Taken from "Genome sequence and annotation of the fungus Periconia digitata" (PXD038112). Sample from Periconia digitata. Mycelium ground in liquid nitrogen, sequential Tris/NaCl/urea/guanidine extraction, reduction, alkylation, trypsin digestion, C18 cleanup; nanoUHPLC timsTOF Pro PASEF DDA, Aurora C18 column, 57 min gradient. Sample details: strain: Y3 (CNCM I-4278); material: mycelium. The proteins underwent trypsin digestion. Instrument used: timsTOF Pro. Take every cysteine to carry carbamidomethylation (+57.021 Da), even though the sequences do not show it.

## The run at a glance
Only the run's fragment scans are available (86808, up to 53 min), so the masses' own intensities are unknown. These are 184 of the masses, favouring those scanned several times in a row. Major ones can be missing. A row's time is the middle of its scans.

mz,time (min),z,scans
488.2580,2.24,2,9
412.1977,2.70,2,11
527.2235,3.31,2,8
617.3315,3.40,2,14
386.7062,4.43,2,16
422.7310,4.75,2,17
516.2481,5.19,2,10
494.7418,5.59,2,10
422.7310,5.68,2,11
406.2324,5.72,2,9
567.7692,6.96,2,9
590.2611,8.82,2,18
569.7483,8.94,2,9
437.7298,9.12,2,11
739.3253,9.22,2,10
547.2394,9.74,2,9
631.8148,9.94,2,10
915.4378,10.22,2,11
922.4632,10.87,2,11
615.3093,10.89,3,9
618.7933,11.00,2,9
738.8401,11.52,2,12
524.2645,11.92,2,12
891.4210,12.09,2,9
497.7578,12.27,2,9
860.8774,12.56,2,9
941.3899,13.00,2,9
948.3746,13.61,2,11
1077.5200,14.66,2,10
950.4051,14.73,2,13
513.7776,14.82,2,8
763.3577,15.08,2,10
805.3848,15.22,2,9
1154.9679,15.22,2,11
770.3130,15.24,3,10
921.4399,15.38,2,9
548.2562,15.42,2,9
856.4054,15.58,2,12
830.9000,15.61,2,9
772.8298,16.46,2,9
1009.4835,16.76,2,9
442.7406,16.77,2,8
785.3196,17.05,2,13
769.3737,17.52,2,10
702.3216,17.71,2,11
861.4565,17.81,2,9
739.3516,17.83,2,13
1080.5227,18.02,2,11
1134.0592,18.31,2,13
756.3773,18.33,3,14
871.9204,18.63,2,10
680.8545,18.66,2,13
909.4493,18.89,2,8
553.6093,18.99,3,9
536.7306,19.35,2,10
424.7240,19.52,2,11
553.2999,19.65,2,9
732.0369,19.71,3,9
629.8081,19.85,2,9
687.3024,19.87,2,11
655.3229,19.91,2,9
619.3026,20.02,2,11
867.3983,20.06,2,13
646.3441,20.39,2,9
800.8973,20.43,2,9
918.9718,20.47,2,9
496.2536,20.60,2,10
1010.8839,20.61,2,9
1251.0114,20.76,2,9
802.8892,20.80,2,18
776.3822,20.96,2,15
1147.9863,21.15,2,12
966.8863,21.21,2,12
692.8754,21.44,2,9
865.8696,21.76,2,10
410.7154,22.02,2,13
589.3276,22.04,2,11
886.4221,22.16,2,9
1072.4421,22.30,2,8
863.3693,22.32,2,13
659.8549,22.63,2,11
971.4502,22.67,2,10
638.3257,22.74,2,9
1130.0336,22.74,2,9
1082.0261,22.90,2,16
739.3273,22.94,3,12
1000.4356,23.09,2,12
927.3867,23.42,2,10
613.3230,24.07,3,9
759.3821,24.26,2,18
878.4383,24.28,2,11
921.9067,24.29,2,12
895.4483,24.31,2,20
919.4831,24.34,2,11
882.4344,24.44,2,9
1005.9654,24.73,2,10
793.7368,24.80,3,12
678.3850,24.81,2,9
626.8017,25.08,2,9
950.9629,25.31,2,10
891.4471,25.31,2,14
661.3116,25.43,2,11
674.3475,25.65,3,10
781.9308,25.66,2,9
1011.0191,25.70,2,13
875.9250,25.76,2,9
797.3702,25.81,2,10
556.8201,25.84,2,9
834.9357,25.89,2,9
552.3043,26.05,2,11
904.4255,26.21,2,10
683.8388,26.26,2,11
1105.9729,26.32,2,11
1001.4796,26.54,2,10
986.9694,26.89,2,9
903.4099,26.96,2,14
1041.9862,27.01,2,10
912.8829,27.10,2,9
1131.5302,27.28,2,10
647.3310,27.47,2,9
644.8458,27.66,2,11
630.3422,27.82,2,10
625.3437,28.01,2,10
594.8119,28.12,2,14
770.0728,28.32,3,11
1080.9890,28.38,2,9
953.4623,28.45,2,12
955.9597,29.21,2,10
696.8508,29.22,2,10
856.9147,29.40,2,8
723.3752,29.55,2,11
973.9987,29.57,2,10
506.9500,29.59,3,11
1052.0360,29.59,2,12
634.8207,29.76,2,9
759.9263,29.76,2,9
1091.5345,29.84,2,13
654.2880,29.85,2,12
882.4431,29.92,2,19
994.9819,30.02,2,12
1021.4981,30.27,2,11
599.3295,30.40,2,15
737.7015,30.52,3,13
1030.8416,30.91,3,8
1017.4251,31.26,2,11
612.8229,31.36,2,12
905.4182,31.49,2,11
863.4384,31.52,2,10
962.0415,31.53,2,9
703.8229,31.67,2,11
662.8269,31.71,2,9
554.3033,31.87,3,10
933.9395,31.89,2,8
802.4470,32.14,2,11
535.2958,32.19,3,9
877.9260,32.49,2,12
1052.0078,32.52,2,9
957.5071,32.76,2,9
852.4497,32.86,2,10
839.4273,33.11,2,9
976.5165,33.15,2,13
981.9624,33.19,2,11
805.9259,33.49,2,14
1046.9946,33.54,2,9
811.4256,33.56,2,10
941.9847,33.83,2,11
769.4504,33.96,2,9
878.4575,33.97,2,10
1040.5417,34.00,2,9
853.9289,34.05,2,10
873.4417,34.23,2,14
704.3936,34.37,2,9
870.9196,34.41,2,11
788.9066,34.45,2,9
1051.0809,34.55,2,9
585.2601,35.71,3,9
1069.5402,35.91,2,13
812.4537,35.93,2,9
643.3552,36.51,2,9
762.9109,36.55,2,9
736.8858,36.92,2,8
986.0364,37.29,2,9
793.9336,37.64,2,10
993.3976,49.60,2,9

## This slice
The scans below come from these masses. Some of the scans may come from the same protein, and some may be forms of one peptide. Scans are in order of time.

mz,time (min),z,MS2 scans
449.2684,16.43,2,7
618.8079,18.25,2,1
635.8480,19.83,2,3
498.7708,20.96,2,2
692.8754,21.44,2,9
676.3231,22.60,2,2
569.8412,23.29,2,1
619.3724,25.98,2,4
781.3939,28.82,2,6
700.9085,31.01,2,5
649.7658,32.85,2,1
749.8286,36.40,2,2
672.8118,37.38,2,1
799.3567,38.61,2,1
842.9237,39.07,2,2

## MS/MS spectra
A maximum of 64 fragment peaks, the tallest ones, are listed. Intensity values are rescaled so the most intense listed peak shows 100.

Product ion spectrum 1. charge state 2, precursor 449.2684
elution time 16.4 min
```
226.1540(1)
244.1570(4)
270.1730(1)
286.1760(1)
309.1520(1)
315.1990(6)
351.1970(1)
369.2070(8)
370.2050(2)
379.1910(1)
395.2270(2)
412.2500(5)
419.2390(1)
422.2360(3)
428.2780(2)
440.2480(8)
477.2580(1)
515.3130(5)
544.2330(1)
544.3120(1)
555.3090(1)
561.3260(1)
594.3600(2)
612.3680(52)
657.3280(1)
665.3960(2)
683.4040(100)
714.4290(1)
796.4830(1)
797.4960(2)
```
Best match: TIAPSLAPK, 0.99
Assigned peaks:
```
226.1540(1) "y(2)-H2O"
244.1570(4) "?"
270.1730(1) "?"
286.1760(1) "b(3)"
309.1520(1) "?"
315.1990(6) "y(3)"
351.1970(1) "?"
369.2070(8) "int IAPS"
370.2050(2) "?"
379.1910(1) "?"
395.2270(2) "?"
412.2500(5) "?"
419.2390(1) "?"
422.2360(3) "?"
428.2780(2) "y(4)"
440.2480(8) "?"
477.2580(1) "?"
515.3130(5) "y(5)"
544.2330(1) "?"
544.3120(1) "?"
555.3090(1) "?"
561.3260(1) "?"
594.3600(2) "y(6)-H2O"
612.3680(52) "y(6)"
657.3280(1) "?"
665.3960(2) "y(7)-H2O"
683.4040(100) "y(7)"
714.4290(1) "?"
796.4830(1) "y(8)"
797.4960(2) "?"
```

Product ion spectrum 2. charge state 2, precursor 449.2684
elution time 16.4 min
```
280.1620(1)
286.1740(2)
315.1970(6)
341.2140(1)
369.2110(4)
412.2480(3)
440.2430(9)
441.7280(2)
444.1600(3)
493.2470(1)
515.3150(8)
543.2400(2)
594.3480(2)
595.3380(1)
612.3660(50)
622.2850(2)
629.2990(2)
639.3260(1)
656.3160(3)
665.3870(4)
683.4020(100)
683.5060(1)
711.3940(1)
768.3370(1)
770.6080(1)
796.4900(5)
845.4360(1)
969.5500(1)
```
The same precursor as scan 1 and at about the same time. Recurring here: scan 1's b(3), y(3), y(5), y(6), y(7) and y(8).
Best match: TIAPSLAPK, 0.99
Assigned peaks:
```
280.1620(1) "?"
286.1740(2) "b(3)"
315.1970(6) "y(3)"
341.2140(1) "?"
369.2110(4) "int IAPS"
412.2480(3) "?"
440.2430(9) "?"
441.7280(2) "?"
444.1600(3) "?"
493.2470(1) "?"
515.3150(8) "y(5)"
543.2400(2) "?"
594.3480(2) "?"
595.3380(1) "y(6)-NH3"
612.3660(50) "y(6)"
622.2850(2) "?"
629.2990(2) "?"
639.3260(1) "?"
656.3160(3) "?"
665.3870(4) "y(7)-H2O"
683.4020(100) "y(7)"
683.5060(1) "?"
711.3940(1) "?"
768.3370(1) "?"
770.6080(1) "?"
796.4900(5) "y(8)"
845.4360(1) "?"
969.5500(1) "?"
```

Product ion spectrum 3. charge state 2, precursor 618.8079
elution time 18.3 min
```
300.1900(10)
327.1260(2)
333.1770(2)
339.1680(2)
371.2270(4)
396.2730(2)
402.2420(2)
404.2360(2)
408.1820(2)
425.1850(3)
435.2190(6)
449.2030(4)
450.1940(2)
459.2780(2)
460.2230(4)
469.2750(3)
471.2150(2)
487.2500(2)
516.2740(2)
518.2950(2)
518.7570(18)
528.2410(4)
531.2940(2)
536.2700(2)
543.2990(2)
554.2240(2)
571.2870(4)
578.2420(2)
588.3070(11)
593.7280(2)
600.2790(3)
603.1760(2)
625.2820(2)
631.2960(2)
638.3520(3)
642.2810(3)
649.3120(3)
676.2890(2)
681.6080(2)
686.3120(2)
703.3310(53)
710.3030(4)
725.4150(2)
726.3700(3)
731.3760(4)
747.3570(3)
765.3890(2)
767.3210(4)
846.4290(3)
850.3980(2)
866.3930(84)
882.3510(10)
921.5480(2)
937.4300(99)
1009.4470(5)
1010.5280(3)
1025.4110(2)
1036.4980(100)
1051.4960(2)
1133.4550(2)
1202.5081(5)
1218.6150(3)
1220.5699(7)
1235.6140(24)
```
Best match: TVVAYDEGNLR, 0.99
Assigned peaks:
```
300.1900(10) "b(3)"
327.1260(2) "?"
333.1770(2) "?"
339.1680(2) "?"
371.2270(4) "b(4)"
396.2730(2) "?"
402.2420(2) "y(3)"
404.2360(2) "?"
408.1820(2) "?"
425.1850(3) "y(7)-NH3 2+"
435.2190(6) "?"
449.2030(4) "int VAYD"
450.1940(2) "?"
459.2780(2) "?"
460.2230(4) "?"
469.2750(3) "?"
471.2150(2) "?"
487.2500(2) "?"
516.2740(2) "b(5)-H2O"
518.2950(2) "?"
518.7570(18) "y(9) 2+"
528.2410(4) "?"
531.2940(2) "?"
536.2700(2) "?"
543.2990(2) "?"
554.2240(2) "?"
571.2870(4) "y(5)-NH3"
578.2420(2) "?"
588.3070(11) "y(5)"
593.7280(2) "?"
600.2790(3) "?"
603.1760(2) "?"
625.2820(2) "?"
631.2960(2) "b(6)-H2O"
638.3520(3) "?"
642.2810(3) "?"
649.3120(3) "b(6)"
676.2890(2) "?"
681.6080(2) "?"
686.3120(2) "y(6)-NH3"
703.3310(53) "y(6)"
710.3030(4) "?"
725.4150(2) "?"
726.3700(3) "?"
731.3760(4) "?"
747.3570(3) "?"
765.3890(2) "?"
767.3210(4) "?"
846.4290(3) "?"
850.3980(2) "?"
866.3930(84) "y(7)"
882.3510(10) "?"
921.5480(2) "?"
937.4300(99) "y(8)"
1009.4470(5) "?"
1010.5280(3) "?"
1025.4110(2) "?"
1036.4980(100) "y(9)"
1051.4960(2) "?"
1133.4550(2) "?"
1202.5081(5) "?"
1218.6150(3) "?"
1220.5699(7) "?"
1235.6140(24) "?"
```

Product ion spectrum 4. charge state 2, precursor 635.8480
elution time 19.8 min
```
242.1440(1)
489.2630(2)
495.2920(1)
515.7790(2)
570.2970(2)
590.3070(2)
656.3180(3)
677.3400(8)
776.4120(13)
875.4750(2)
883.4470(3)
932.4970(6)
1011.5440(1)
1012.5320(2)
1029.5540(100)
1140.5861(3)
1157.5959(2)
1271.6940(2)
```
Best match: IQPGVVSTDLNK, 0.99
Assigned peaks:
```
242.1440(1) "b(2)"
489.2630(2) "y(4)"
495.2920(1) "b(5)"
515.7790(2) "?"
570.2970(2) "y(11)-H2O 2+"
590.3070(2) "y(5)"
656.3180(3) "?"
677.3400(8) "y(6)"
776.4120(13) "y(7)"
875.4750(2) "y(8)"
883.4470(3) "?"
932.4970(6) "y(9)"
1011.5440(1) "y(10)-H2O"
1012.5320(2) "y(10)-NH3"
1029.5540(100) "y(10)"
1140.5861(3) "y(11)-NH3"
1157.5959(2) "y(11)"
1271.6940(2) "?"
```

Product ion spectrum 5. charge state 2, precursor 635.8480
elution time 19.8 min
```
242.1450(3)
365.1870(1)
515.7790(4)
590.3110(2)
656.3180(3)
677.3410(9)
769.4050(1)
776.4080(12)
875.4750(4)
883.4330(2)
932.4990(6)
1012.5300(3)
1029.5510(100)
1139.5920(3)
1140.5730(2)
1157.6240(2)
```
The same precursor as scan 4 and at about the same time. The peaks in common include that scan's b(2), y(5), y(6), y(7), y(8), y(9) and y(10).
Best match: IQPGVVSTDLNK, 0.99
Assigned peaks:
```
242.1450(3) "b(2)"
365.1870(1) "?"
515.7790(4) "?"
590.3110(2) "y(5)"
656.3180(3) "?"
677.3410(9) "y(6)"
769.4050(1) "?"
776.4080(12) "y(7)"
875.4750(4) "y(8)"
883.4330(2) "?"
932.4990(6) "y(9)"
1012.5300(3) "y(10)-NH3"
1029.5510(100) "y(10)"
1139.5920(3) "y(11)-H2O"
1140.5730(2) "y(11)-NH3"
1157.6240(2) "?"
```

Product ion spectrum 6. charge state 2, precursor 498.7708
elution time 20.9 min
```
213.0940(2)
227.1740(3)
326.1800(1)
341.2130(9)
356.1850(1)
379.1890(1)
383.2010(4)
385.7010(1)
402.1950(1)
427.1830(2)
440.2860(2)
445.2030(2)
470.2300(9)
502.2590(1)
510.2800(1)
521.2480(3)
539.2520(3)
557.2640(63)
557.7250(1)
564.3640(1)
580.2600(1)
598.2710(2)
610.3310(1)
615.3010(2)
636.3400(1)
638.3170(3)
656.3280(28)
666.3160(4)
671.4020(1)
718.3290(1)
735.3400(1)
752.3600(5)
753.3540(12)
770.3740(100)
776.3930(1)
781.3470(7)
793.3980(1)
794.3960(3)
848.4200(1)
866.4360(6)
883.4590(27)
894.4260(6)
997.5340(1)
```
Best match: ILNVSSGIGH, 0.99
Assigned peaks:
```
213.0940(2) "y(2)"
227.1740(3) "b(2)"
326.1800(1) "y(3)"
341.2130(9) "b(3)"
356.1850(1) "?"
379.1890(1) "?"
383.2010(4) "y(4)"
385.7010(1) "?"
402.1950(1) "?"
427.1830(2) "?"
440.2860(2) "b(4)"
445.2030(2) "?"
470.2300(9) "y(5)"
502.2590(1) "?"
510.2800(1) "?"
521.2480(3) "?"
539.2520(3) "y(6)-H2O"
557.2640(63) "y(6)"
557.7250(1) "?"
564.3640(1) "?"
580.2600(1) "?"
598.2710(2) "?"
610.3310(1) "?"
615.3010(2) "?"
636.3400(1) "?"
638.3170(3) "y(7)-H2O"
656.3280(28) "y(7)"
666.3160(4) "?"
671.4020(1) "?"
718.3290(1) "?"
735.3400(1) "?"
752.3600(5) "y(8)-H2O"
753.3540(12) "y(8)-NH3"
770.3740(100) "y(8)"
776.3930(1) "?"
781.3470(7) "?"
793.3980(1) "?"
794.3960(3) "?"
848.4200(1) "?"
866.4360(6) "y(9)-NH3"
883.4590(27) "y(9)"
894.4260(6) "?"
997.5340(1) "?"
```

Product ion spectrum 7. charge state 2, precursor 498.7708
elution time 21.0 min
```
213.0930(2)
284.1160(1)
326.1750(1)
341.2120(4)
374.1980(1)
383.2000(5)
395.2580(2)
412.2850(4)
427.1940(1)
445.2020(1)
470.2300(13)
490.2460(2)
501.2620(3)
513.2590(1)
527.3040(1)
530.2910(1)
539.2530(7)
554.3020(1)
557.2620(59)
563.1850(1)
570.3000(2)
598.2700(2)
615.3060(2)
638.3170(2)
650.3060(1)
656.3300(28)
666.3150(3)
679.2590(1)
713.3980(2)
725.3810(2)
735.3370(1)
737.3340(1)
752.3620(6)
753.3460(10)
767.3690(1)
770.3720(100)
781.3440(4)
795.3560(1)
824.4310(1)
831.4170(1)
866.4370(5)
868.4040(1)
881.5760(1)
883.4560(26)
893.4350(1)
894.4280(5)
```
The same precursor as scan 6 and at about the same time. The peaks in common include that scan's b(3), y(2), y(4), y(5), y(6), y(7), y(8) and y(9).
Best match: ILNVSSGIGH, 0.99
Assigned peaks:
```
213.0930(2) "y(2)"
284.1160(1) "?"
326.1750(1) "?"
341.2120(4) "b(3)"
374.1980(1) "?"
383.2000(5) "y(4)"
395.2580(2) "?"
412.2850(4) "?"
427.1940(1) "?"
445.2020(1) "?"
470.2300(13) "y(5)"
490.2460(2) "?"
501.2620(3) "?"
513.2590(1) "?"
527.3040(1) "?"
530.2910(1) "?"
539.2530(7) "y(6)-H2O"
554.3020(1) "?"
557.2620(59) "y(6)"
563.1850(1) "?"
570.3000(2) "?"
598.2700(2) "?"
615.3060(2) "?"
638.3170(2) "y(7)-H2O"
650.3060(1) "?"
656.3300(28) "y(7)"
666.3150(3) "?"
679.2590(1) "?"
713.3980(2) "?"
725.3810(2) "?"
735.3370(1) "?"
737.3340(1) "?"
752.3620(6) "y(8)-H2O"
753.3460(10) "y(8)-NH3"
767.3690(1) "?"
770.3720(100) "y(8)"
781.3440(4) "?"
795.3560(1) "?"
824.4310(1) "?"
831.4170(1) "?"
866.4370(5) "?"
868.4040(1) "?"
881.5760(1) "?"
883.4560(26) "y(9)"
893.4350(1) "?"
894.4280(5) "?"
```

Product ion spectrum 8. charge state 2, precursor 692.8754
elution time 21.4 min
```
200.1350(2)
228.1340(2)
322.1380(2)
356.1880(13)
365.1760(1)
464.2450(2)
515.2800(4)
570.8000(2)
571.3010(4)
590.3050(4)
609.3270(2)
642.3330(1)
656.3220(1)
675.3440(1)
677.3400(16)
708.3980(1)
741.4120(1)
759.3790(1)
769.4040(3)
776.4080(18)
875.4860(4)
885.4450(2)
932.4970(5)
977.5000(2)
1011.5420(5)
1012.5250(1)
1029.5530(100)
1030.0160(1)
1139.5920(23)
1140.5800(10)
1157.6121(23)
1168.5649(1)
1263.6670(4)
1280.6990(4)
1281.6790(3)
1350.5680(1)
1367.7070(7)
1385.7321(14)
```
Compared with scan 4, the neutral mass is about 114.05 Da heavier. Shared peaks include that scan's y(5), y(6), y(7), y(8), y(9), y(10) and y(11).
Best match: NIQPGVVSTDLNK, 0.99
Assigned peaks:
```
200.1350(2) "a(2)"
228.1340(2) "b(2)"
322.1380(2) "?"
356.1880(13) "b(3)"
365.1760(1) "?"
464.2450(2) "?"
515.2800(4) "y(10) 2+"
570.8000(2) "y(11)-NH3 2+"
571.3010(4) "?"
590.3050(4) "y(5)"
609.3270(2) "b(6)"
642.3330(1) "?"
656.3220(1) "?"
675.3440(1) "?"
677.3400(16) "y(6)"
708.3980(1) "b(7)"
741.4120(1) "?"
759.3790(1) "y(7)-NH3"
769.4040(3) "?"
776.4080(18) "y(7)"
875.4860(4) "y(8)"
885.4450(2) "?"
932.4970(5) "y(9)"
977.5000(2) "?"
1011.5420(5) "y(10)-H2O"
1012.5250(1) "y(10)-NH3"
1029.5530(100) "y(10)"
1030.0160(1) "?"
1139.5920(23) "y(11)-H2O"
1140.5800(10) "y(11)-NH3"
1157.6121(23) "y(11)"
1168.5649(1) "?"
1263.6670(4) "?"
1280.6990(4) "?"
1281.6790(3) "?"
1350.5680(1) "?"
1367.7070(7) "?"
1385.7321(14) "?"
```

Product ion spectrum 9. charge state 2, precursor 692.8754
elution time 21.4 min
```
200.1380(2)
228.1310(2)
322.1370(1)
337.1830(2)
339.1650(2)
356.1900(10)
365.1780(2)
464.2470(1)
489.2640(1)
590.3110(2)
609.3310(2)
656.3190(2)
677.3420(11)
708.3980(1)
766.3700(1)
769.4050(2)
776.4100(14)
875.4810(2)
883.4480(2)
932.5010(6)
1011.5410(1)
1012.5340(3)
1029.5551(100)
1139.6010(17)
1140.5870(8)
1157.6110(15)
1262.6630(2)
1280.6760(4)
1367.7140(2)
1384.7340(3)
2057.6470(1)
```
The same precursor as scan 8 and at about the same time. Shared peaks include that scan's b(7), y(5), y(6), y(7), y(8), y(9), y(10) and y(11).
Best match: NIQPGVVSTDLNK, 0.99
Assigned peaks:
```
200.1380(2) "a(2)"
228.1310(2) "b(2)"
322.1370(1) "?"
337.1830(2) "?"
339.1650(2) "b(3)-NH3"
356.1900(10) "b(3)"
365.1780(2) "?"
464.2470(1) "?"
489.2640(1) "y(4)"
590.3110(2) "y(5)"
609.3310(2) "b(6)"
656.3190(2) "?"
677.3420(11) "y(6)"
708.3980(1) "b(7)"
766.3700(1) "?"
769.4050(2) "?"
776.4100(14) "y(7)"
875.4810(2) "y(8)"
883.4480(2) "?"
932.5010(6) "y(9)"
1011.5410(1) "y(10)-H2O"
1012.5340(3) "y(10)-NH3"
1029.5551(100) "y(10)"
1139.6010(17) "y(11)-H2O"
1140.5870(8) "y(11)-NH3"
1157.6110(15) "y(11)"
1262.6630(2) "?"
1280.6760(4) "?"
1367.7140(2) "?"
1384.7340(3) "prec"
2057.6470(1) "?"
```

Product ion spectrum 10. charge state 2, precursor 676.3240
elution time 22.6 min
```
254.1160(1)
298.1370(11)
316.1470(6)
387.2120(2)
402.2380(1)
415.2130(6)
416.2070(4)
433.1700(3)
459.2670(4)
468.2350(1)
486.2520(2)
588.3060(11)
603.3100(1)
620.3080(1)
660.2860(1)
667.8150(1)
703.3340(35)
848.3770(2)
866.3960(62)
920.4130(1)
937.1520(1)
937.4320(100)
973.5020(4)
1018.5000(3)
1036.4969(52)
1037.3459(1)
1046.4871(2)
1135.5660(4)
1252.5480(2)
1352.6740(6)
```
Compared with scan 3, the neutral mass is about 115.03 Da heavier. Recurring here: scan 3's y(3), y(5), y(6), y(7), y(8) and y(9). Shifted by that mass: that scan's b(3) to 415.2130 (b(4) here), b(4) to 486.2520 (b(5) here).
Best match: DTVVAYDEGNLR, 0.99
Assigned peaks:
```
254.1160(1) "?"
298.1370(11) "b(3)-H2O"
316.1470(6) "b(3)"
387.2120(2) "?"
402.2380(1) "y(3)"
415.2130(6) "b(4)"
416.2070(4) "?"
433.1700(3) "?"
459.2670(4) "y(4)"
468.2350(1) "b(5)-H2O"
486.2520(2) "b(5)"
588.3060(11) "y(5)"
603.3100(1) "?"
620.3080(1) "?"
660.2860(1) "?"
667.8150(1) "prec-NH3 2+"
703.3340(35) "y(6)"
848.3770(2) "y(7)-H2O"
866.3960(62) "y(7)"
920.4130(1) "y(8)-NH3"
937.1520(1) "?"
937.4320(100) "y(8)"
973.5020(4) "?"
1018.5000(3) "y(9)-H2O"
1036.4969(52) "y(9)"
1037.3459(1) "?"
1046.4871(2) "?"
1135.5660(4) "y(10)"
1252.5480(2) "?"
1352.6740(6) "?"
```

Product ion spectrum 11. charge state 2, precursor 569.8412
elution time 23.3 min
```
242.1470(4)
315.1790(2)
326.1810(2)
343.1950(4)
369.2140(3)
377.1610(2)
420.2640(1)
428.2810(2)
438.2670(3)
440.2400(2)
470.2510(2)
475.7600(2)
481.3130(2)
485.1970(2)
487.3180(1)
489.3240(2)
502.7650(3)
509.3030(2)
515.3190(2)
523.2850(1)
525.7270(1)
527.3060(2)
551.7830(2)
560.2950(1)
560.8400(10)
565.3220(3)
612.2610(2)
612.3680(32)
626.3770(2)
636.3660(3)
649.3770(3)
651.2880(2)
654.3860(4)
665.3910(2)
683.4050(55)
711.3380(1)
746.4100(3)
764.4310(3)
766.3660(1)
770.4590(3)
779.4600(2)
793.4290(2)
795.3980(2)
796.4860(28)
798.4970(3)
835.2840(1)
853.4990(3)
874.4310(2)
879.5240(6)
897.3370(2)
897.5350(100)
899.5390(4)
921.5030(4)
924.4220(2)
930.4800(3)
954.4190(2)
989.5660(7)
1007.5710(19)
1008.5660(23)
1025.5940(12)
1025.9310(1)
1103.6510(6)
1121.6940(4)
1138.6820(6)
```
Against scan 1, this peptide measures about 241.15 Da heavier. Shared peaks include that scan's y(4), y(5), y(6), y(7) and y(8).
Best match: IQTIAPSLAPK, 0.99
Assigned peaks:
```
242.1470(4) "b(2)"
315.1790(2) "?"
326.1810(2) "?"
343.1950(4) "b(3)"
369.2140(3) "int IAPS"
377.1610(2) "?"
420.2640(1) "?"
428.2810(2) "y(4)"
438.2670(3) "b(4)-H2O"
440.2400(2) "?"
470.2510(2) "?"
475.7600(2) "?"
481.3130(2) "?"
485.1970(2) "?"
487.3180(1) "?"
489.3240(2) "?"
502.7650(3) "?"
509.3030(2) "b(5)-H2O"
515.3190(2) "y(5)"
523.2850(1) "?"
525.7270(1) "?"
527.3060(2) "?"
551.7830(2) "?"
560.2950(1) "?"
560.8400(10) "prec-H2O 2+"
565.3220(3) "?"
612.2610(2) "?"
612.3680(32) "y(6)"
626.3770(2) "?"
636.3660(3) "?"
649.3770(3) "?"
651.2880(2) "?"
654.3860(4) "?"
665.3910(2) "y(7)-H2O"
683.4050(55) "y(7)"
711.3380(1) "?"
746.4100(3) "?"
764.4310(3) "?"
766.3660(1) "?"
770.4590(3) "?"
779.4600(2) "y(8)-NH3"
793.4290(2) "?"
795.3980(2) "?"
796.4860(28) "y(8)"
798.4970(3) "?"
835.2840(1) "?"
853.4990(3) "?"
874.4310(2) "?"
879.5240(6) "y(9)-H2O"
897.3370(2) "?"
897.5350(100) "y(9)"
899.5390(4) "?"
921.5030(4) "?"
924.4220(2) "?"
930.4800(3) "?"
954.4190(2) "?"
989.5660(7) "?"
1007.5710(19) "?"
1008.5660(23) "y(10)-NH3"
1025.5940(12) "y(10)"
1025.9310(1) "?"
1103.6510(6) "?"
1121.6940(4) "?"
1138.6820(6) "prec"
```

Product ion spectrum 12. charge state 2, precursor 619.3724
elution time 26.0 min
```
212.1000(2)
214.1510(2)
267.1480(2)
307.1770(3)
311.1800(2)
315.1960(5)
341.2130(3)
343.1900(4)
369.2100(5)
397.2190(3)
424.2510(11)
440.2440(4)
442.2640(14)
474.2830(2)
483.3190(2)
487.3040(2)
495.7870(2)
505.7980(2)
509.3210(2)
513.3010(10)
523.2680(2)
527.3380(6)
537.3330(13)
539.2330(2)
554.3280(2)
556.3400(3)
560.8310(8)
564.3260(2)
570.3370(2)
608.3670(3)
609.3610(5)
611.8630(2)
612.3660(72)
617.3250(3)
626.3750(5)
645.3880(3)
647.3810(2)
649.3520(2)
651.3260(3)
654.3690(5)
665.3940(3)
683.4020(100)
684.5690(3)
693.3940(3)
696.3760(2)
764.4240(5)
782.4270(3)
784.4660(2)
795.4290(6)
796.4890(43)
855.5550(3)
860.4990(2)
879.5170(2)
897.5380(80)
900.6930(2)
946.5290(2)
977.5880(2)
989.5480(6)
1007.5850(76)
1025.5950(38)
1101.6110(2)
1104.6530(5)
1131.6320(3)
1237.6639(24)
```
Against scan 11, this peptide measures about 99.06 Da heavier. Shared peaks include scan 11's y(6), y(7), y(8), y(9) and y(10). Moved by the same mass: that scan's b(2) to 341.2130 (b(3) here), b(3) to 442.2640 (b(4) here).
Best match: VIQTIAPSLAPK, 0.90
Assigned peaks:
```
212.1000(2) "?"
214.1510(2) "?"
267.1480(2) "?"
307.1770(3) "?"
311.1800(2) "?"
315.1960(5) "?"
341.2130(3) "b(3)"
343.1900(4) "?"
369.2100(5) "int IAPS"
397.2190(3) "?"
424.2510(11) "b(4)-H2O"
440.2440(4) "?"
442.2640(14) "b(4)"
474.2830(2) "?"
483.3190(2) "?"
487.3040(2) "?"
495.7870(2) "?"
505.7980(2) "?"
509.3210(2) "?"
513.3010(10) "y(10) 2+"
523.2680(2) "?"
527.3380(6) "?"
537.3330(13) "b(5)-H2O"
539.2330(2) "?"
554.3280(2) "?"
556.3400(3) "?"
560.8310(8) "y(11)-H2O 2+"
564.3260(2) "?"
570.3370(2) "?"
608.3670(3) "b(6)-H2O"
609.3610(5) "b(6)-NH3"
611.8630(2) "?"
612.3660(72) "y(6)"
617.3250(3) "?"
626.3750(5) "?"
645.3880(3) "?"
647.3810(2) "?"
649.3520(2) "?"
651.3260(3) "?"
654.3690(5) "?"
665.3940(3) "y(7)-H2O"
683.4020(100) "y(7)"
684.5690(3) "?"
693.3940(3) "?"
696.3760(2) "?"
764.4240(5) "?"
782.4270(3) "?"
784.4660(2) "?"
795.4290(6) "?"
796.4890(43) "y(8)"
855.5550(3) "?"
860.4990(2) "?"
879.5170(2) "y(9)-H2O"
897.5380(80) "y(9)"
900.6930(2) "?"
946.5290(2) "?"
977.5880(2) "?"
989.5480(6) "?"
1007.5850(76) "y(10)-H2O"
1025.5950(38) "y(10)"
1101.6110(2) "?"
1104.6530(5) "?"
1131.6320(3) "?"
1237.6639(24) "?"
```

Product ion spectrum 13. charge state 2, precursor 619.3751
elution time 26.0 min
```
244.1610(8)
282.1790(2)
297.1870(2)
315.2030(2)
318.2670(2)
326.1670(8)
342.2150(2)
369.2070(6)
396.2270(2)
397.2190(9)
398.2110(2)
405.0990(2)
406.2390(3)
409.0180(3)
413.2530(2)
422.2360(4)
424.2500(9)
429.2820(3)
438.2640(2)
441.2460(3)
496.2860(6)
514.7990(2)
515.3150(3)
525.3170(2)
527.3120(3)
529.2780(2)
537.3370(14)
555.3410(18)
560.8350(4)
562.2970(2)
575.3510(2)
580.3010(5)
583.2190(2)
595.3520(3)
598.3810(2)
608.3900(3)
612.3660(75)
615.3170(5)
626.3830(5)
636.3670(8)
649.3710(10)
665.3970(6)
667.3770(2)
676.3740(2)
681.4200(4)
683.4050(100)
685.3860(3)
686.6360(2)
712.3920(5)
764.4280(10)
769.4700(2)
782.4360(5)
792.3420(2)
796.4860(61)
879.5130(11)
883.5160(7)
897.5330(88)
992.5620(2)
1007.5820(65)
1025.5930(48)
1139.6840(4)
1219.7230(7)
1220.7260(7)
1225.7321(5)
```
The same precursor as scan 12 and at about the same time. The peaks in common include scan 12's y(6), y(7), y(8), y(9) and y(10).
Best match: VIQTIAPSLAPK, 0.99
Assigned peaks:
```
244.1610(8) "y(2)"
282.1790(2) "int IAP"
297.1870(2) "?"
315.2030(2) "y(3)"
318.2670(2) "?"
326.1670(8) "?"
342.2150(2) "?"
369.2070(6) "?"
396.2270(2) "?"
397.2190(9) "?"
398.2110(2) "?"
405.0990(2) "?"
406.2390(3) "?"
409.0180(3) "?"
413.2530(2) "?"
422.2360(4) "?"
424.2500(9) "b(4)-H2O"
429.2820(3) "?"
438.2640(2) "?"
441.2460(3) "?"
496.2860(6) "?"
514.7990(2) "?"
515.3150(3) "y(5)"
525.3170(2) "?"
527.3120(3) "?"
529.2780(2) "?"
537.3370(14) "b(5)-H2O"
555.3410(18) "b(5)"
560.8350(4) "y(11)-H2O 2+"
562.2970(2) "?"
575.3510(2) "?"
580.3010(5) "?"
583.2190(2) "?"
595.3520(3) "?"
598.3810(2) "?"
608.3900(3) "?"
612.3660(75) "y(6)"
615.3170(5) "?"
626.3830(5) "b(6)"
636.3670(8) "?"
649.3710(10) "?"
665.3970(6) "y(7)-H2O"
667.3770(2) "?"
676.3740(2) "?"
681.4200(4) "?"
683.4050(100) "y(7)"
685.3860(3) "?"
686.6360(2) "?"
712.3920(5) "?"
764.4280(10) "?"
769.4700(2) "?"
782.4360(5) "?"
792.3420(2) "?"
796.4860(61) "y(8)"
879.5130(11) "?"
883.5160(7) "?"
897.5330(88) "y(9)"
992.5620(2) "?"
1007.5820(65) "y(10)-H2O"
1025.5930(48) "y(10)"
1139.6840(4) "?"
1219.7230(7) "?"
1220.7260(7) "?"
1225.7321(5) "?"
```

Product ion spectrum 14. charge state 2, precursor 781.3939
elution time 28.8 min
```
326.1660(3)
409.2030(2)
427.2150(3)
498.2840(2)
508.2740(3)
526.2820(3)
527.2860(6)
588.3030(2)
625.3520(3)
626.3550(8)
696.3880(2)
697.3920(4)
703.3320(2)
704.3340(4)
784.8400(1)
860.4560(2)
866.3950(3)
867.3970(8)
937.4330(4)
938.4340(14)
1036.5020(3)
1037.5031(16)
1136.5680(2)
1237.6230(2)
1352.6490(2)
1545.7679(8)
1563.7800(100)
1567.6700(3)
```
Relative to scan 10, the neutral mass is about 210.14 Da heavier. Recurring here: scan 10's y(5), y(6), y(7), y(8) and y(9). Shifted by that mass: that scan's b(3) to 526.2820 (b(5) here), b(4) to 625.3520 (b(6) here), b(5) to 696.3880 (b(7) here).
Best match: PLDTVVAYDEGNLR, 0.99
Assigned peaks:
```
326.1660(3) "b(3)"
409.2030(2) "b(4)-H2O"
427.2150(3) "b(4)"
498.2840(2) "?"
508.2740(3) "b(5)-H2O"
526.2820(3) "b(5)"
527.2860(6) "?"
588.3030(2) "y(5)"
625.3520(3) "b(6)"
626.3550(8) "?"
696.3880(2) "b(7)"
697.3920(4) "?"
703.3320(2) "y(6)"
704.3340(4) "?"
784.8400(1) "?"
860.4560(2) "?"
866.3950(3) "y(7)"
867.3970(8) "?"
937.4330(4) "y(8)"
938.4340(14) "?"
1036.5020(3) "y(9)"
1037.5031(16) "?"
1136.5680(2) "?"
1237.6230(2) "?"
1352.6490(2) "?"
1545.7679(8) "?"
1563.7800(100) "?"
1567.6700(3) "?"
```

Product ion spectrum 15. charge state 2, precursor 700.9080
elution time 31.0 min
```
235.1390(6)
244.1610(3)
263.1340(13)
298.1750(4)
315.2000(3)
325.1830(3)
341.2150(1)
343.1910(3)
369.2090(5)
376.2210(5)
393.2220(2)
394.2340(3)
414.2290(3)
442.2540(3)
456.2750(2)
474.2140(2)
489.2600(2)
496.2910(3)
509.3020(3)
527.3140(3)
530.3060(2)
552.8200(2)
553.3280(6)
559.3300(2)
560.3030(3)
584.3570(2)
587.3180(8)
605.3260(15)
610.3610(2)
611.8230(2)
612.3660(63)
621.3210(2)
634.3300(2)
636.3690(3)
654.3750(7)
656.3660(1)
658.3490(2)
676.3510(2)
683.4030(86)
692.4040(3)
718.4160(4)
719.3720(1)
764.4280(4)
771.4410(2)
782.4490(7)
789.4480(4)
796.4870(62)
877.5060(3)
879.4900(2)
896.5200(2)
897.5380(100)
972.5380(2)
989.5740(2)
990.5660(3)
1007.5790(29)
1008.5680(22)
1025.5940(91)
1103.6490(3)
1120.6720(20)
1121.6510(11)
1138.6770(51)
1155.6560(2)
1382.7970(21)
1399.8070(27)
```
Against scan 13, this peptide measures about 163.07 Da heavier. Recurring here: that scan's y(2), y(3), y(6), y(7), y(8), y(9) and y(10). Moved by the same mass: scan 13's b(5) to 718.4160 (b(6) here), b(6) to 789.4480 (b(7) here).
Best match: YVIQTIAPSLAPK, 0.99
Assigned peaks:
```
235.1390(6) "a(2)"
244.1610(3) "y(2)"
263.1340(13) "b(2)"
298.1750(4) "y(3)-NH3"
315.2000(3) "y(3)"
325.1830(3) "?"
341.2150(1) "int VIQ"
343.1910(3) "?"
369.2090(5) "int IAPS"
376.2210(5) "b(3)"
393.2220(2) "?"
394.2340(3) "?"
414.2290(3) "int QTIA"
442.2540(3) "?"
456.2750(2) "?"
474.2140(2) "?"
489.2600(2) "?"
496.2910(3) "?"
509.3020(3) "?"
527.3140(3) "?"
530.3060(2) "?"
552.8200(2) "?"
553.3280(6) "?"
559.3300(2) "?"
560.3030(3) "?"
584.3570(2) "?"
587.3180(8) "b(5)-H2O"
605.3260(15) "b(5)"
610.3610(2) "y(12)-H2O 2+"
611.8230(2) "?"
612.3660(63) "y(6)"
621.3210(2) "?"
634.3300(2) "?"
636.3690(3) "?"
654.3750(7) "?"
656.3660(1) "?"
658.3490(2) "?"
676.3510(2) "?"
683.4030(86) "y(7)"
692.4040(3) "prec-NH3 2+"
718.4160(4) "b(6)"
719.3720(1) "?"
764.4280(4) "?"
771.4410(2) "b(7)-H2O"
782.4490(7) "?"
789.4480(4) "b(7)"
796.4870(62) "y(8)"
877.5060(3) "?"
879.4900(2) "?"
896.5200(2) "?"
897.5380(100) "y(9)"
972.5380(2) "?"
989.5740(2) "?"
990.5660(3) "?"
1007.5790(29) "y(10)-H2O"
1008.5680(22) "y(10)-NH3"
1025.5940(91) "y(10)"
1103.6490(3) "?"
1120.6720(20) "y(11)-H2O"
1121.6510(11) "y(11)-NH3"
1138.6770(51) "y(11)"
1155.6560(2) "?"
1382.7970(21) "?"
1399.8070(27) "?"
```

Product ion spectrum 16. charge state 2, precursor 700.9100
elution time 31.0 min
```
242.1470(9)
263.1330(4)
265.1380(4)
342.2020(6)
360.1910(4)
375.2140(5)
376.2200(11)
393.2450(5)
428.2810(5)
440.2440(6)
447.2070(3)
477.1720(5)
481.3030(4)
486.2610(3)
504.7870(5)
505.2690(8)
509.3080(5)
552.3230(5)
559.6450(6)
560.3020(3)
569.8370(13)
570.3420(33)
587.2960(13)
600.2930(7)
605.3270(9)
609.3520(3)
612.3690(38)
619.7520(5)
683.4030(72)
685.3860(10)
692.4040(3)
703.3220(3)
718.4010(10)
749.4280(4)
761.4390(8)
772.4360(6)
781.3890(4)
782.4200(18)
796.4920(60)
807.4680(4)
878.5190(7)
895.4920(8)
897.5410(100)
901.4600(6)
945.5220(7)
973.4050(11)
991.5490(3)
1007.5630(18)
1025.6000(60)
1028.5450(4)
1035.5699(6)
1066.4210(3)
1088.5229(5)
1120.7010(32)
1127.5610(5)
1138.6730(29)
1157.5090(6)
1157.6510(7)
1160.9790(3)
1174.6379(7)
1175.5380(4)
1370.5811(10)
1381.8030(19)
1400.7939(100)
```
Same precursor as scan 15 and at about the same time. Shared peaks include scan 15's b(5), b(6), y(6), y(7), y(8), y(9), y(10) and y(11).
Best match: YVIQTIAPSLAPK, 0.99
Assigned peaks:
```
242.1470(9) "int IQ"
263.1330(4) "b(2)"
265.1380(4) "?"
342.2020(6) "y(7) 2+"
360.1910(4) "?"
375.2140(5) "?"
376.2200(11) "b(3)"
393.2450(5) "?"
428.2810(5) "y(4)"
440.2440(6) "?"
447.2070(3) "?"
477.1720(5) "?"
481.3030(4) "?"
486.2610(3) "b(4)-H2O"
504.7870(5) "y(10)-NH3 2+"
505.2690(8) "?"
509.3080(5) "?"
552.3230(5) "?"
559.6450(6) "?"
560.3020(3) "?"
569.8370(13) "y(11) 2+"
570.3420(33) "?"
587.2960(13) "?"
600.2930(7) "?"
605.3270(9) "b(5)"
609.3520(3) "?"
612.3690(38) "y(6)"
619.7520(5) "?"
683.4030(72) "y(7)"
685.3860(10) "?"
692.4040(3) "prec-NH3 2+"
703.3220(3) "?"
718.4010(10) "b(6)"
749.4280(4) "?"
761.4390(8) "?"
772.4360(6) "b(7)-NH3"
781.3890(4) "?"
782.4200(18) "?"
796.4920(60) "y(8)"
807.4680(4) "?"
878.5190(7) "?"
895.4920(8) "?"
897.5410(100) "y(9)"
901.4600(6) "?"
945.5220(7) "?"
973.4050(11) "?"
991.5490(3) "?"
1007.5630(18) "y(10)-H2O"
1025.6000(60) "y(10)"
1028.5450(4) "?"
1035.5699(6) "?"
1066.4210(3) "?"
1088.5229(5) "?"
1120.7010(32) "?"
1127.5610(5) "?"
1138.6730(29) "y(11)"
1157.5090(6) "?"
1157.6510(7) "b(11)"
1160.9790(3) "?"
1174.6379(7) "?"
1175.5380(4) "?"
1370.5811(10) "?"
1381.8030(19) "?"
1400.7939(100) "prec"
```

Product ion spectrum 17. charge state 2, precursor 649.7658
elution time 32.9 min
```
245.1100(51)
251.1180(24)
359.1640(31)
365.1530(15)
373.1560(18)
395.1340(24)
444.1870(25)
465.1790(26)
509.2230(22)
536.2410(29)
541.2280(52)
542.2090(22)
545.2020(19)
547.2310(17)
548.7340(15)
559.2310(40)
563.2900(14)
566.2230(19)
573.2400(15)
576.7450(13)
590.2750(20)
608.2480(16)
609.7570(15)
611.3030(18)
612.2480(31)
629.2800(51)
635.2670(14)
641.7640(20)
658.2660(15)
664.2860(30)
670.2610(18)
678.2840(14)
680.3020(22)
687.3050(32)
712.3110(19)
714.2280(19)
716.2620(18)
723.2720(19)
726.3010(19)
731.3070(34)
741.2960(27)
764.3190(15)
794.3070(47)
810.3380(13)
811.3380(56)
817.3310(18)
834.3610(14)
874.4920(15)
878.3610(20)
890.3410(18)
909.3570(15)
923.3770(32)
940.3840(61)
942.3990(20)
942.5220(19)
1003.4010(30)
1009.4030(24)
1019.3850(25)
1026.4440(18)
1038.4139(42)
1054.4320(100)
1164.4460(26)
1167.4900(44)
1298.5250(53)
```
Best match: MFDAFQAENPE, 0.99
Assigned peaks:
```
245.1100(51) "y(2)"
251.1180(24) "a(2)"
359.1640(31) "?"
365.1530(15) "?"
373.1560(18) "?"
395.1340(24) "?"
444.1870(25) "?"
465.1790(26) "b(4)"
509.2230(22) "?"
536.2410(29) "?"
541.2280(52) "y(5)-H2O"
542.2090(22) "y(5)-NH3"
545.2020(19) "?"
547.2310(17) "?"
548.7340(15) "?"
559.2310(40) "y(5)"
563.2900(14) "?"
566.2230(19) "?"
573.2400(15) "?"
576.7450(13) "?"
590.2750(20) "?"
608.2480(16) "?"
609.7570(15) "?"
611.3030(18) "?"
612.2480(31) "b(5)"
629.2800(51) "?"
635.2670(14) "?"
641.7640(20) "?"
658.2660(15) "?"
664.2860(30) "?"
670.2610(18) "y(6)-NH3"
678.2840(14) "?"
680.3020(22) "?"
687.3050(32) "y(6)"
712.3110(19) "?"
714.2280(19) "?"
716.2620(18) "?"
723.2720(19) "b(6)-NH3"
726.3010(19) "?"
731.3070(34) "?"
741.2960(27) "?"
764.3190(15) "?"
794.3070(47) "b(7)-NH3"
810.3380(13) "?"
811.3380(56) "b(7)"
817.3310(18) "y(7)-NH3"
834.3610(14) "y(7)"
874.4920(15) "?"
878.3610(20) "?"
890.3410(18) "?"
909.3570(15) "?"
923.3770(32) "b(8)-NH3"
940.3840(61) "b(8)"
942.3990(20) "?"
942.5220(19) "?"
1003.4010(30) "y(9)-NH3"
1009.4030(24) "?"
1019.3850(25) "?"
1026.4440(18) "?"
1038.4139(42) "?"
1054.4320(100) "b(9)"
1164.4460(26) "?"
1167.4900(44) "y(10)"
1298.5250(53) "prec"
```

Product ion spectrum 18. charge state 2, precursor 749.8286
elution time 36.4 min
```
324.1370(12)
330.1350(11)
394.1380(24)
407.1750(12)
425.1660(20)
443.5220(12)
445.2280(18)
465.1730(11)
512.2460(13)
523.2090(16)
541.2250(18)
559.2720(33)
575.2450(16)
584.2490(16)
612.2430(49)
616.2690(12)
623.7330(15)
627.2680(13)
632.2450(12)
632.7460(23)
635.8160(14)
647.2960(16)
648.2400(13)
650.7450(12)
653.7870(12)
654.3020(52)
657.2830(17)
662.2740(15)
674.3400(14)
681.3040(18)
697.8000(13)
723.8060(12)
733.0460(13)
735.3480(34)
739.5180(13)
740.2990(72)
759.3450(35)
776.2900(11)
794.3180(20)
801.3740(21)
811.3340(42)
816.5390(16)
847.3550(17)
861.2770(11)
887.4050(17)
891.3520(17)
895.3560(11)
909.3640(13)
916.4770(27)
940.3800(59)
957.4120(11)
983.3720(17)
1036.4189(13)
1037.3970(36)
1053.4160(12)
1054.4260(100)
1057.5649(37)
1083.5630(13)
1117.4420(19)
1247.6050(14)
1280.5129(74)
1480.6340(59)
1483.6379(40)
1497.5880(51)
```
Compared with scan 17, the neutral mass is about 200.13 Da heavier. The peaks in common include that scan's b(4), b(5), b(7), b(8) and b(9). Moved by the same mass: that scan's y(2) to 445.2280 (y(4) here), y(5) to 759.3450 (y(7) here).
Best match: MFDAFQAENPELS, 0.99
Assigned peaks:
```
324.1370(12) "?"
330.1350(11) "?"
394.1380(24) "b(3)"
407.1750(12) "?"
425.1660(20) "?"
443.5220(12) "?"
445.2280(18) "y(4)"
465.1730(11) "b(4)"
512.2460(13) "?"
523.2090(16) "?"
541.2250(18) "?"
559.2720(33) "y(5)"
575.2450(16) "?"
584.2490(16) "a(5)"
612.2430(49) "b(5)"
616.2690(12) "?"
623.7330(15) "?"
627.2680(13) "?"
632.2450(12) "?"
632.7460(23) "?"
635.8160(14) "?"
647.2960(16) "?"
648.2400(13) "?"
650.7450(12) "?"
653.7870(12) "?"
654.3020(52) "?"
657.2830(17) "?"
662.2740(15) "?"
674.3400(14) "?"
681.3040(18) "?"
697.8000(13) "?"
723.8060(12) "?"
733.0460(13) "?"
735.3480(34) "?"
739.5180(13) "?"
740.2990(72) "b(6)"
759.3450(35) "y(7)"
776.2900(11) "?"
794.3180(20) "b(7)-NH3"
801.3740(21) "?"
811.3340(42) "b(7)"
816.5390(16) "?"
847.3550(17) "?"
861.2770(11) "?"
887.4050(17) "y(8)"
891.3520(17) "?"
895.3560(11) "?"
909.3640(13) "?"
916.4770(27) "?"
940.3800(59) "b(8)"
957.4120(11) "?"
983.3720(17) "?"
1036.4189(13) "b(9)-H2O"
1037.3970(36) "b(9)-NH3"
1053.4160(12) "?"
1054.4260(100) "b(9)"
1057.5649(37) "?"
1083.5630(13) "?"
1117.4420(19) "?"
1247.6050(14) "?"
1280.5129(74) "b(11)"
1480.6340(59) "?"
1483.6379(40) "?"
1497.5880(51) "?"
```

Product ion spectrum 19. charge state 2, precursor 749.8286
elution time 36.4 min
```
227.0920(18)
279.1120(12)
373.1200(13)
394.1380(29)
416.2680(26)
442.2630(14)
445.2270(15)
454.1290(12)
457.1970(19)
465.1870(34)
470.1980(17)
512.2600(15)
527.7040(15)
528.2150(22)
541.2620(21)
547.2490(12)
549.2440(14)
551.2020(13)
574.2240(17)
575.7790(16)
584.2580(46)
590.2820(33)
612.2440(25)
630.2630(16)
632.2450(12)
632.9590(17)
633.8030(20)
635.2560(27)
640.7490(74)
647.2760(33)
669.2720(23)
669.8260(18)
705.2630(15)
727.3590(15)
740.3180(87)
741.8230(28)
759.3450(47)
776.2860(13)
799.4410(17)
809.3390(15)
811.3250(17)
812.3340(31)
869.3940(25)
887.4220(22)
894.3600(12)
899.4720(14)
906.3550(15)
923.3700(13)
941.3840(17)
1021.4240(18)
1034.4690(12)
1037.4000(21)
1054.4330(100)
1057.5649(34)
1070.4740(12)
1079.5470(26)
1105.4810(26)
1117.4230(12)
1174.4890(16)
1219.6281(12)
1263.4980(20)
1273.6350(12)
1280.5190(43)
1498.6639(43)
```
The same precursor as scan 18 and at about the same time. Shared peaks include scan 18's b(3), b(5), b(7), b(9), b(11), y(4), y(7) and y(8).
Best match: MFDAFQAENPELS, 0.99
Assigned peaks:
```
227.0920(18) "?"
279.1120(12) "b(2)"
373.1200(13) "?"
394.1380(29) "b(3)"
416.2680(26) "?"
442.2630(14) "?"
445.2270(15) "y(4)"
454.1290(12) "?"
457.1970(19) "?"
465.1870(34) "b(4)"
470.1980(17) "?"
512.2600(15) "?"
527.7040(15) "?"
528.2150(22) "?"
541.2620(21) "y(5)-H2O"
547.2490(12) "?"
549.2440(14) "?"
551.2020(13) "?"
574.2240(17) "?"
575.7790(16) "?"
584.2580(46) "?"
590.2820(33) "?"
612.2440(25) "b(5)"
630.2630(16) "?"
632.2450(12) "?"
632.9590(17) "?"
633.8030(20) "?"
635.2560(27) "?"
640.7490(74) "?"
647.2760(33) "?"
669.2720(23) "?"
669.8260(18) "?"
705.2630(15) "?"
727.3590(15) "?"
740.3180(87) "b(6)"
741.8230(28) "?"
759.3450(47) "y(7)"
776.2860(13) "?"
799.4410(17) "?"
809.3390(15) "?"
811.3250(17) "b(7)"
812.3340(31) "?"
869.3940(25) "y(8)-H2O"
887.4220(22) "y(8)"
894.3600(12) "?"
899.4720(14) "?"
906.3550(15) "?"
923.3700(13) "b(8)-NH3"
941.3840(17) "?"
1021.4240(18) "?"
1034.4690(12) "y(9)"
1037.4000(21) "b(9)-NH3"
1054.4330(100) "b(9)"
1057.5649(34) "?"
1070.4740(12) "?"
1079.5470(26) "?"
1105.4810(26) "?"
1117.4230(12) "?"
1174.4890(16) "?"
1219.6281(12) "?"
1263.4980(20) "b(11)-NH3"
1273.6350(12) "?"
1280.5190(43) "b(11)"
1498.6639(43) "?"
```

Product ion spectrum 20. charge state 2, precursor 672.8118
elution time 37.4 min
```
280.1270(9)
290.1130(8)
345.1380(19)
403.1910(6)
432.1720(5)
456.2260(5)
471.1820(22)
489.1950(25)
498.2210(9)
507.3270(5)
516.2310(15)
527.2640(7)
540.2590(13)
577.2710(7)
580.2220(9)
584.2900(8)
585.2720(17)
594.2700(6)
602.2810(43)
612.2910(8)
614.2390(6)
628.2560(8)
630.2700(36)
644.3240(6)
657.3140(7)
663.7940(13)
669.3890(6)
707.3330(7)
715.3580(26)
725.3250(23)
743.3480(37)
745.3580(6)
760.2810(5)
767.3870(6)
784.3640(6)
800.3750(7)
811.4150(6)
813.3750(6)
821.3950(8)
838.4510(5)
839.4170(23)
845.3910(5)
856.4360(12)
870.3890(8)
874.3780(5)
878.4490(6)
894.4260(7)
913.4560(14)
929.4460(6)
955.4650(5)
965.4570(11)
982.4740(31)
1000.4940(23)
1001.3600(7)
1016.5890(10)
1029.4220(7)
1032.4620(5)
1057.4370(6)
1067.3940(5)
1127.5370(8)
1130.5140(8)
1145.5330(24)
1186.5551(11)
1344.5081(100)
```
Best match: ASIDENLLGSYY, 0.99
Assigned peaks:
```
280.1270(9) "?"
290.1130(8) "?"
345.1380(19) "y(2)"
403.1910(6) "?"
432.1720(5) "y(3)"
456.2260(5) "?"
471.1820(22) "y(4)-H2O"
489.1950(25) "y(4)"
498.2210(9) "b(5)-H2O"
507.3270(5) "?"
516.2310(15) "b(5)"
527.2640(7) "?"
540.2590(13) "?"
577.2710(7) "?"
580.2220(9) "?"
584.2900(8) "?"
585.2720(17) "?"
594.2700(6) "?"
602.2810(43) "y(5)"
612.2910(8) "?"
614.2390(6) "?"
628.2560(8) "?"
630.2700(36) "b(6)"
644.3240(6) "?"
657.3140(7) "?"
663.7940(13) "?"
669.3890(6) "?"
707.3330(7) "?"
715.3580(26) "y(6)"
725.3250(23) "?"
743.3480(37) "b(7)"
745.3580(6) "?"
760.2810(5) "?"
767.3870(6) "?"
784.3640(6) "?"
800.3750(7) "?"
811.4150(6) "?"
813.3750(6) "?"
821.3950(8) "?"
838.4510(5) "?"
839.4170(23) "b(8)-NH3"
845.3910(5) "?"
856.4360(12) "b(8)"
870.3890(8) "?"
874.3780(5) "?"
878.4490(6) "?"
894.4260(7) "?"
913.4560(14) "b(9)"
929.4460(6) "?"
955.4650(5) "?"
965.4570(11) "?"
982.4740(31) "b(10)-H2O"
1000.4940(23) "b(10)"
1001.3600(7) "?"
1016.5890(10) "?"
1029.4220(7) "?"
1032.4620(5) "?"
1057.4370(6) "?"
1067.3940(5) "?"
1127.5370(8) "?"
1130.5140(8) "?"
1145.5330(24) "b(11)-H2O"
1186.5551(11) "y(10)"
1344.5081(100) "?"
```

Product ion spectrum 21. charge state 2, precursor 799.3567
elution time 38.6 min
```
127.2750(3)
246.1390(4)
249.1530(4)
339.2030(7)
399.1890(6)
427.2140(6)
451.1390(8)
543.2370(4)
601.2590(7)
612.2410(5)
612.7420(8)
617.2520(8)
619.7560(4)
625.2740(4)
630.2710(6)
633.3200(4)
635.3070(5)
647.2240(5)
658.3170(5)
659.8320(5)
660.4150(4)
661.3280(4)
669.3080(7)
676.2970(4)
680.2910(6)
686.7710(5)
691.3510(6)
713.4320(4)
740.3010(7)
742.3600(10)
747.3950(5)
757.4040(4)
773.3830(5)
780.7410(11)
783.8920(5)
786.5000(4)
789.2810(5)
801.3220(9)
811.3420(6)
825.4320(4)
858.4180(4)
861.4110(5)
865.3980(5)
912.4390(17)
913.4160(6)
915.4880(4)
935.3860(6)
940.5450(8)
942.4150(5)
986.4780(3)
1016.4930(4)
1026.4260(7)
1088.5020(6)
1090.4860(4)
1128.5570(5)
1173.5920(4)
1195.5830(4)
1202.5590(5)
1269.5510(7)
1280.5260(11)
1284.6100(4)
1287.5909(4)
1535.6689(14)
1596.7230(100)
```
Compared with scan 18, the neutral mass is about 99.06 Da heavier. The peaks in common include scan 18's b(5), b(6), b(7) and b(11). Shifted by that mass: scan 18's y(7) to 858.4180 (y(8) here), y(8) to 986.4780 (y(9) here).
Best match: MFDAFQAENPELSV, 0.65
Assigned peaks:
```
127.2750(3) "?"
246.1390(4) "?"
249.1530(4) "?"
339.2030(7) "?"
399.1890(6) "?"
427.2140(6) "?"
451.1390(8) "?"
543.2370(4) "?"
601.2590(7) "?"
612.2410(5) "b(5)"
612.7420(8) "?"
617.2520(8) "?"
619.7560(4) "?"
625.2740(4) "?"
630.2710(6) "?"
633.3200(4) "?"
635.3070(5) "?"
647.2240(5) "?"
658.3170(5) "?"
659.8320(5) "?"
660.4150(4) "?"
661.3280(4) "?"
669.3080(7) "?"
676.2970(4) "?"
680.2910(6) "?"
686.7710(5) "?"
691.3510(6) "?"
713.4320(4) "?"
740.3010(7) "b(6)"
742.3600(10) "?"
747.3950(5) "?"
757.4040(4) "?"
773.3830(5) "?"
780.7410(11) "?"
783.8920(5) "?"
786.5000(4) "?"
789.2810(5) "?"
801.3220(9) "?"
811.3420(6) "b(7)"
825.4320(4) "?"
858.4180(4) "y(8)"
861.4110(5) "?"
865.3980(5) "?"
912.4390(17) "?"
913.4160(6) "?"
915.4880(4) "?"
935.3860(6) "?"
940.5450(8) "?"
942.4150(5) "?"
986.4780(3) "y(9)"
1016.4930(4) "?"
1026.4260(7) "?"
1088.5020(6) "?"
1090.4860(4) "?"
1128.5570(5) "?"
1173.5920(4) "?"
1195.5830(4) "?"
1202.5590(5) "?"
1269.5510(7) "?"
1280.5260(11) "b(11)"
1284.6100(4) "?"
1287.5909(4) "?"
1535.6689(14) "?"
1596.7230(100) "?"
```

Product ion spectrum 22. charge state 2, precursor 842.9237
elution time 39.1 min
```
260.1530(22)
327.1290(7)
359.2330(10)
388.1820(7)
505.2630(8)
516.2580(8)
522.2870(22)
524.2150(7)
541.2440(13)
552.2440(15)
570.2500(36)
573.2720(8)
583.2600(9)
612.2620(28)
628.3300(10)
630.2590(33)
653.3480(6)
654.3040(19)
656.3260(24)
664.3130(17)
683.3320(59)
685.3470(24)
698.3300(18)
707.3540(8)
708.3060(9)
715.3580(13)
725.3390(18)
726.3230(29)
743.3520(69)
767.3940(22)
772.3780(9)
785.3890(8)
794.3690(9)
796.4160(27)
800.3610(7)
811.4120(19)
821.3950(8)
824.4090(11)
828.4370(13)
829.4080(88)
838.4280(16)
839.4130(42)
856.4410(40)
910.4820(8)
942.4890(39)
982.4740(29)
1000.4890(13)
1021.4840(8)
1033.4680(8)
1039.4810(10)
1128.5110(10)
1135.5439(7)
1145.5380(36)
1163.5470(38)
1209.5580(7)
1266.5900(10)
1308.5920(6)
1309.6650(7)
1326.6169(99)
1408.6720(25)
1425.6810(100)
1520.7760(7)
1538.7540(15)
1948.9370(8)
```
Relative to scan 20, this peptide measures about 340.22 Da heavier. Shared peaks include scan 20's b(6), b(7), b(8) and b(10). Shifted by that mass: that scan's y(2) to 685.3470 (y(5) here), y(3) to 772.3780 (y(6) here), y(4) to 829.4080 (y(7) here), y(5) to 942.4890 (y(8) here).
Best match: ASIDENLLGSYYVIQ, 0.99
Assigned peaks:
```
260.1530(22) "?"
327.1290(7) "int YY"
359.2330(10) "y(3)"
388.1820(7) "?"
505.2630(8) "y(4)-NH3"
516.2580(8) "?"
522.2870(22) "y(4)"
524.2150(7) "?"
541.2440(13) "?"
552.2440(15) "?"
570.2500(36) "?"
573.2720(8) "?"
583.2600(9) "?"
612.2620(28) "b(6)-H2O"
628.3300(10) "?"
630.2590(33) "b(6)"
653.3480(6) "?"
654.3040(19) "?"
656.3260(24) "?"
664.3130(17) "?"
683.3320(59) "?"
685.3470(24) "y(5)"
698.3300(18) "?"
707.3540(8) "?"
708.3060(9) "?"
715.3580(13) "a(7)"
725.3390(18) "b(7)-H2O"
726.3230(29) "b(7)-NH3"
743.3520(69) "b(7)"
767.3940(22) "?"
772.3780(9) "y(6)"
785.3890(8) "?"
794.3690(9) "?"
796.4160(27) "?"
800.3610(7) "?"
811.4120(19) "y(7)-H2O"
821.3950(8) "?"
824.4090(11) "?"
828.4370(13) "a(8)"
829.4080(88) "y(7)"
838.4280(16) "b(8)-H2O"
839.4130(42) "b(8)-NH3"
856.4410(40) "b(8)"
910.4820(8) "?"
942.4890(39) "y(8)"
982.4740(29) "b(10)-H2O"
1000.4890(13) "b(10)"
1021.4840(8) "?"
1033.4680(8) "?"
1039.4810(10) "?"
1128.5110(10) "?"
1135.5439(7) "?"
1145.5380(36) "b(11)-H2O"
1163.5470(38) "b(11)"
1209.5580(7) "?"
1266.5900(10) "?"
1308.5920(6) "b(12)-H2O"
1309.6650(7) "?"
1326.6169(99) "b(12)"
1408.6720(25) "b(13)-NH3"
1425.6810(100) "b(13)"
1520.7760(7) "b(14)-H2O"
1538.7540(15) "b(14)"
1948.9370(8) "?"
```

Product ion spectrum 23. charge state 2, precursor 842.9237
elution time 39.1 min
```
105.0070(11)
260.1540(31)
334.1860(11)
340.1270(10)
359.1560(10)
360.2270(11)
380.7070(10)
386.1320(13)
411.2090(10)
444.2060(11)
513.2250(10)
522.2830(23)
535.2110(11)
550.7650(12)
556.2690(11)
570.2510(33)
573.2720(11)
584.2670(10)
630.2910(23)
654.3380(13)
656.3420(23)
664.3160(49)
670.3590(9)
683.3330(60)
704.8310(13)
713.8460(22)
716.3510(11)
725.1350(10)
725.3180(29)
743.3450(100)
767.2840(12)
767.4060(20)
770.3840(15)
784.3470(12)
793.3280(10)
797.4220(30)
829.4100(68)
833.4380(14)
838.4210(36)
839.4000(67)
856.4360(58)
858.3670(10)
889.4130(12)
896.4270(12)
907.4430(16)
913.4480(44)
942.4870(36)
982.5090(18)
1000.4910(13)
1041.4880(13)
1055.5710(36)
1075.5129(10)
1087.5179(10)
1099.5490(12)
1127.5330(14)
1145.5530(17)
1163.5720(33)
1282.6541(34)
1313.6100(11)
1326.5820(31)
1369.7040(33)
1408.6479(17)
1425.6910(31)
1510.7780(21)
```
The same precursor as scan 22 and at about the same time. The peaks in common include scan 22's b(7), b(8), b(10), b(11), b(13), y(4), y(7) and y(8).
Best match: ASIDENLLGSYYVIQ, 0.99
Assigned peaks:
```
105.0070(11) "?"
260.1540(31) "y(2)"
334.1860(11) "?"
340.1270(10) "?"
359.1560(10) "?"
360.2270(11) "?"
380.7070(10) "?"
386.1320(13) "?"
411.2090(10) "?"
444.2060(11) "?"
513.2250(10) "?"
522.2830(23) "y(4)"
535.2110(11) "?"
550.7650(12) "?"
556.2690(11) "?"
570.2510(33) "?"
573.2720(11) "?"
584.2670(10) "?"
630.2910(23) "?"
654.3380(13) "?"
656.3420(23) "?"
664.3160(49) "?"
670.3590(9) "?"
683.3330(60) "?"
704.8310(13) "?"
713.8460(22) "?"
716.3510(11) "?"
725.1350(10) "?"
725.3180(29) "?"
743.3450(100) "b(7)"
767.2840(12) "?"
767.4060(20) "?"
770.3840(15) "?"
784.3470(12) "?"
793.3280(10) "?"
797.4220(30) "?"
829.4100(68) "y(7)"
833.4380(14) "?"
838.4210(36) "b(8)-H2O"
839.4000(67) "b(8)-NH3"
856.4360(58) "b(8)"
858.3670(10) "?"
889.4130(12) "?"
896.4270(12) "b(9)-NH3"
907.4430(16) "?"
913.4480(44) "b(9)"
942.4870(36) "y(8)"
982.5090(18) "?"
1000.4910(13) "b(10)"
1041.4880(13) "?"
1055.5710(36) "y(9)"
1075.5129(10) "?"
1087.5179(10) "?"
1099.5490(12) "?"
1127.5330(14) "?"
1145.5530(17) "b(11)-H2O"
1163.5720(33) "b(11)"
1282.6541(34) "?"
1313.6100(11) "?"
1326.5820(31) "?"
1369.7040(33) "?"
1408.6479(17) "b(13)-NH3"
1425.6910(31) "b(13)"
1510.7780(21) "?"
```

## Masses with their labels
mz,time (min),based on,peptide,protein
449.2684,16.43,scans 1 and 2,TIAPSLAPK,NAD(P)-binding protein (A0A9W4XR56)
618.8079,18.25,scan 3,TVVAYDEGNLR,NAD(P)-binding protein (A0A9W4XR56)
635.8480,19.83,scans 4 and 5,IQPGVVSTDLNK,NAD(P)-binding protein (A0A9W4XR56)
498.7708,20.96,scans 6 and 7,ILNVSSGIGH,NAD(P)-binding protein (A0A9W4XR56)
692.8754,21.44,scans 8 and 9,NIQPGVVSTDLNK,NAD(P)-binding protein (A0A9W4XR56)
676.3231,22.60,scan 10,DTVVAYDEGNLR,NAD(P)-binding protein (A0A9W4XR56)
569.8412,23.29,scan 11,IQTIAPSLAPK,NAD(P)-binding protein (A0A9W4XR56)
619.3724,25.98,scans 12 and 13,VIQTIAPSLAPK,NAD(P)-binding protein (A0A9W4XR56)
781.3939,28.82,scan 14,PLDTVVAYDEGNLR,NAD(P)-binding protein (A0A9W4XR56)
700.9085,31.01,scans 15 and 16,YVIQTIAPSLAPK,NAD(P)-binding protein (A0A9W4XR56)
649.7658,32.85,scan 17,MFDAFQAENPE,NAD(P)-binding protein (A0A9W4XR56)
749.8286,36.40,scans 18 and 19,MFDAFQAENPELS,NAD(P)-binding protein (A0A9W4XR56)
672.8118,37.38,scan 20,ASIDENLLGSYY,NAD(P)-binding protein (A0A9W4XR56)
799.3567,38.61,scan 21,MFDAFQAENPELSV (uncertain),"NAD(P)-binding protein (A0A9W4XR56), if the peptide is right"
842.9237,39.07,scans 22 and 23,ASIDENLLGSYYVIQ,NAD(P)-binding protein (A0A9W4XR56)

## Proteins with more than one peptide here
- Scans 1, 2, 3, 4, 5, 6, 7, 8, 9, 10, 11, 12, 13, 14, 15, 16, 17, 18, 19, 20, 22 and 23: 14 peptides of NAD(P)-binding protein (PDIGIT_LOCUS2719, A0A9W4XR56). These scans cover residues 135-172, 175-184, 204-216 and 219-231 of its 295 residues. Scan 21 may belong here too.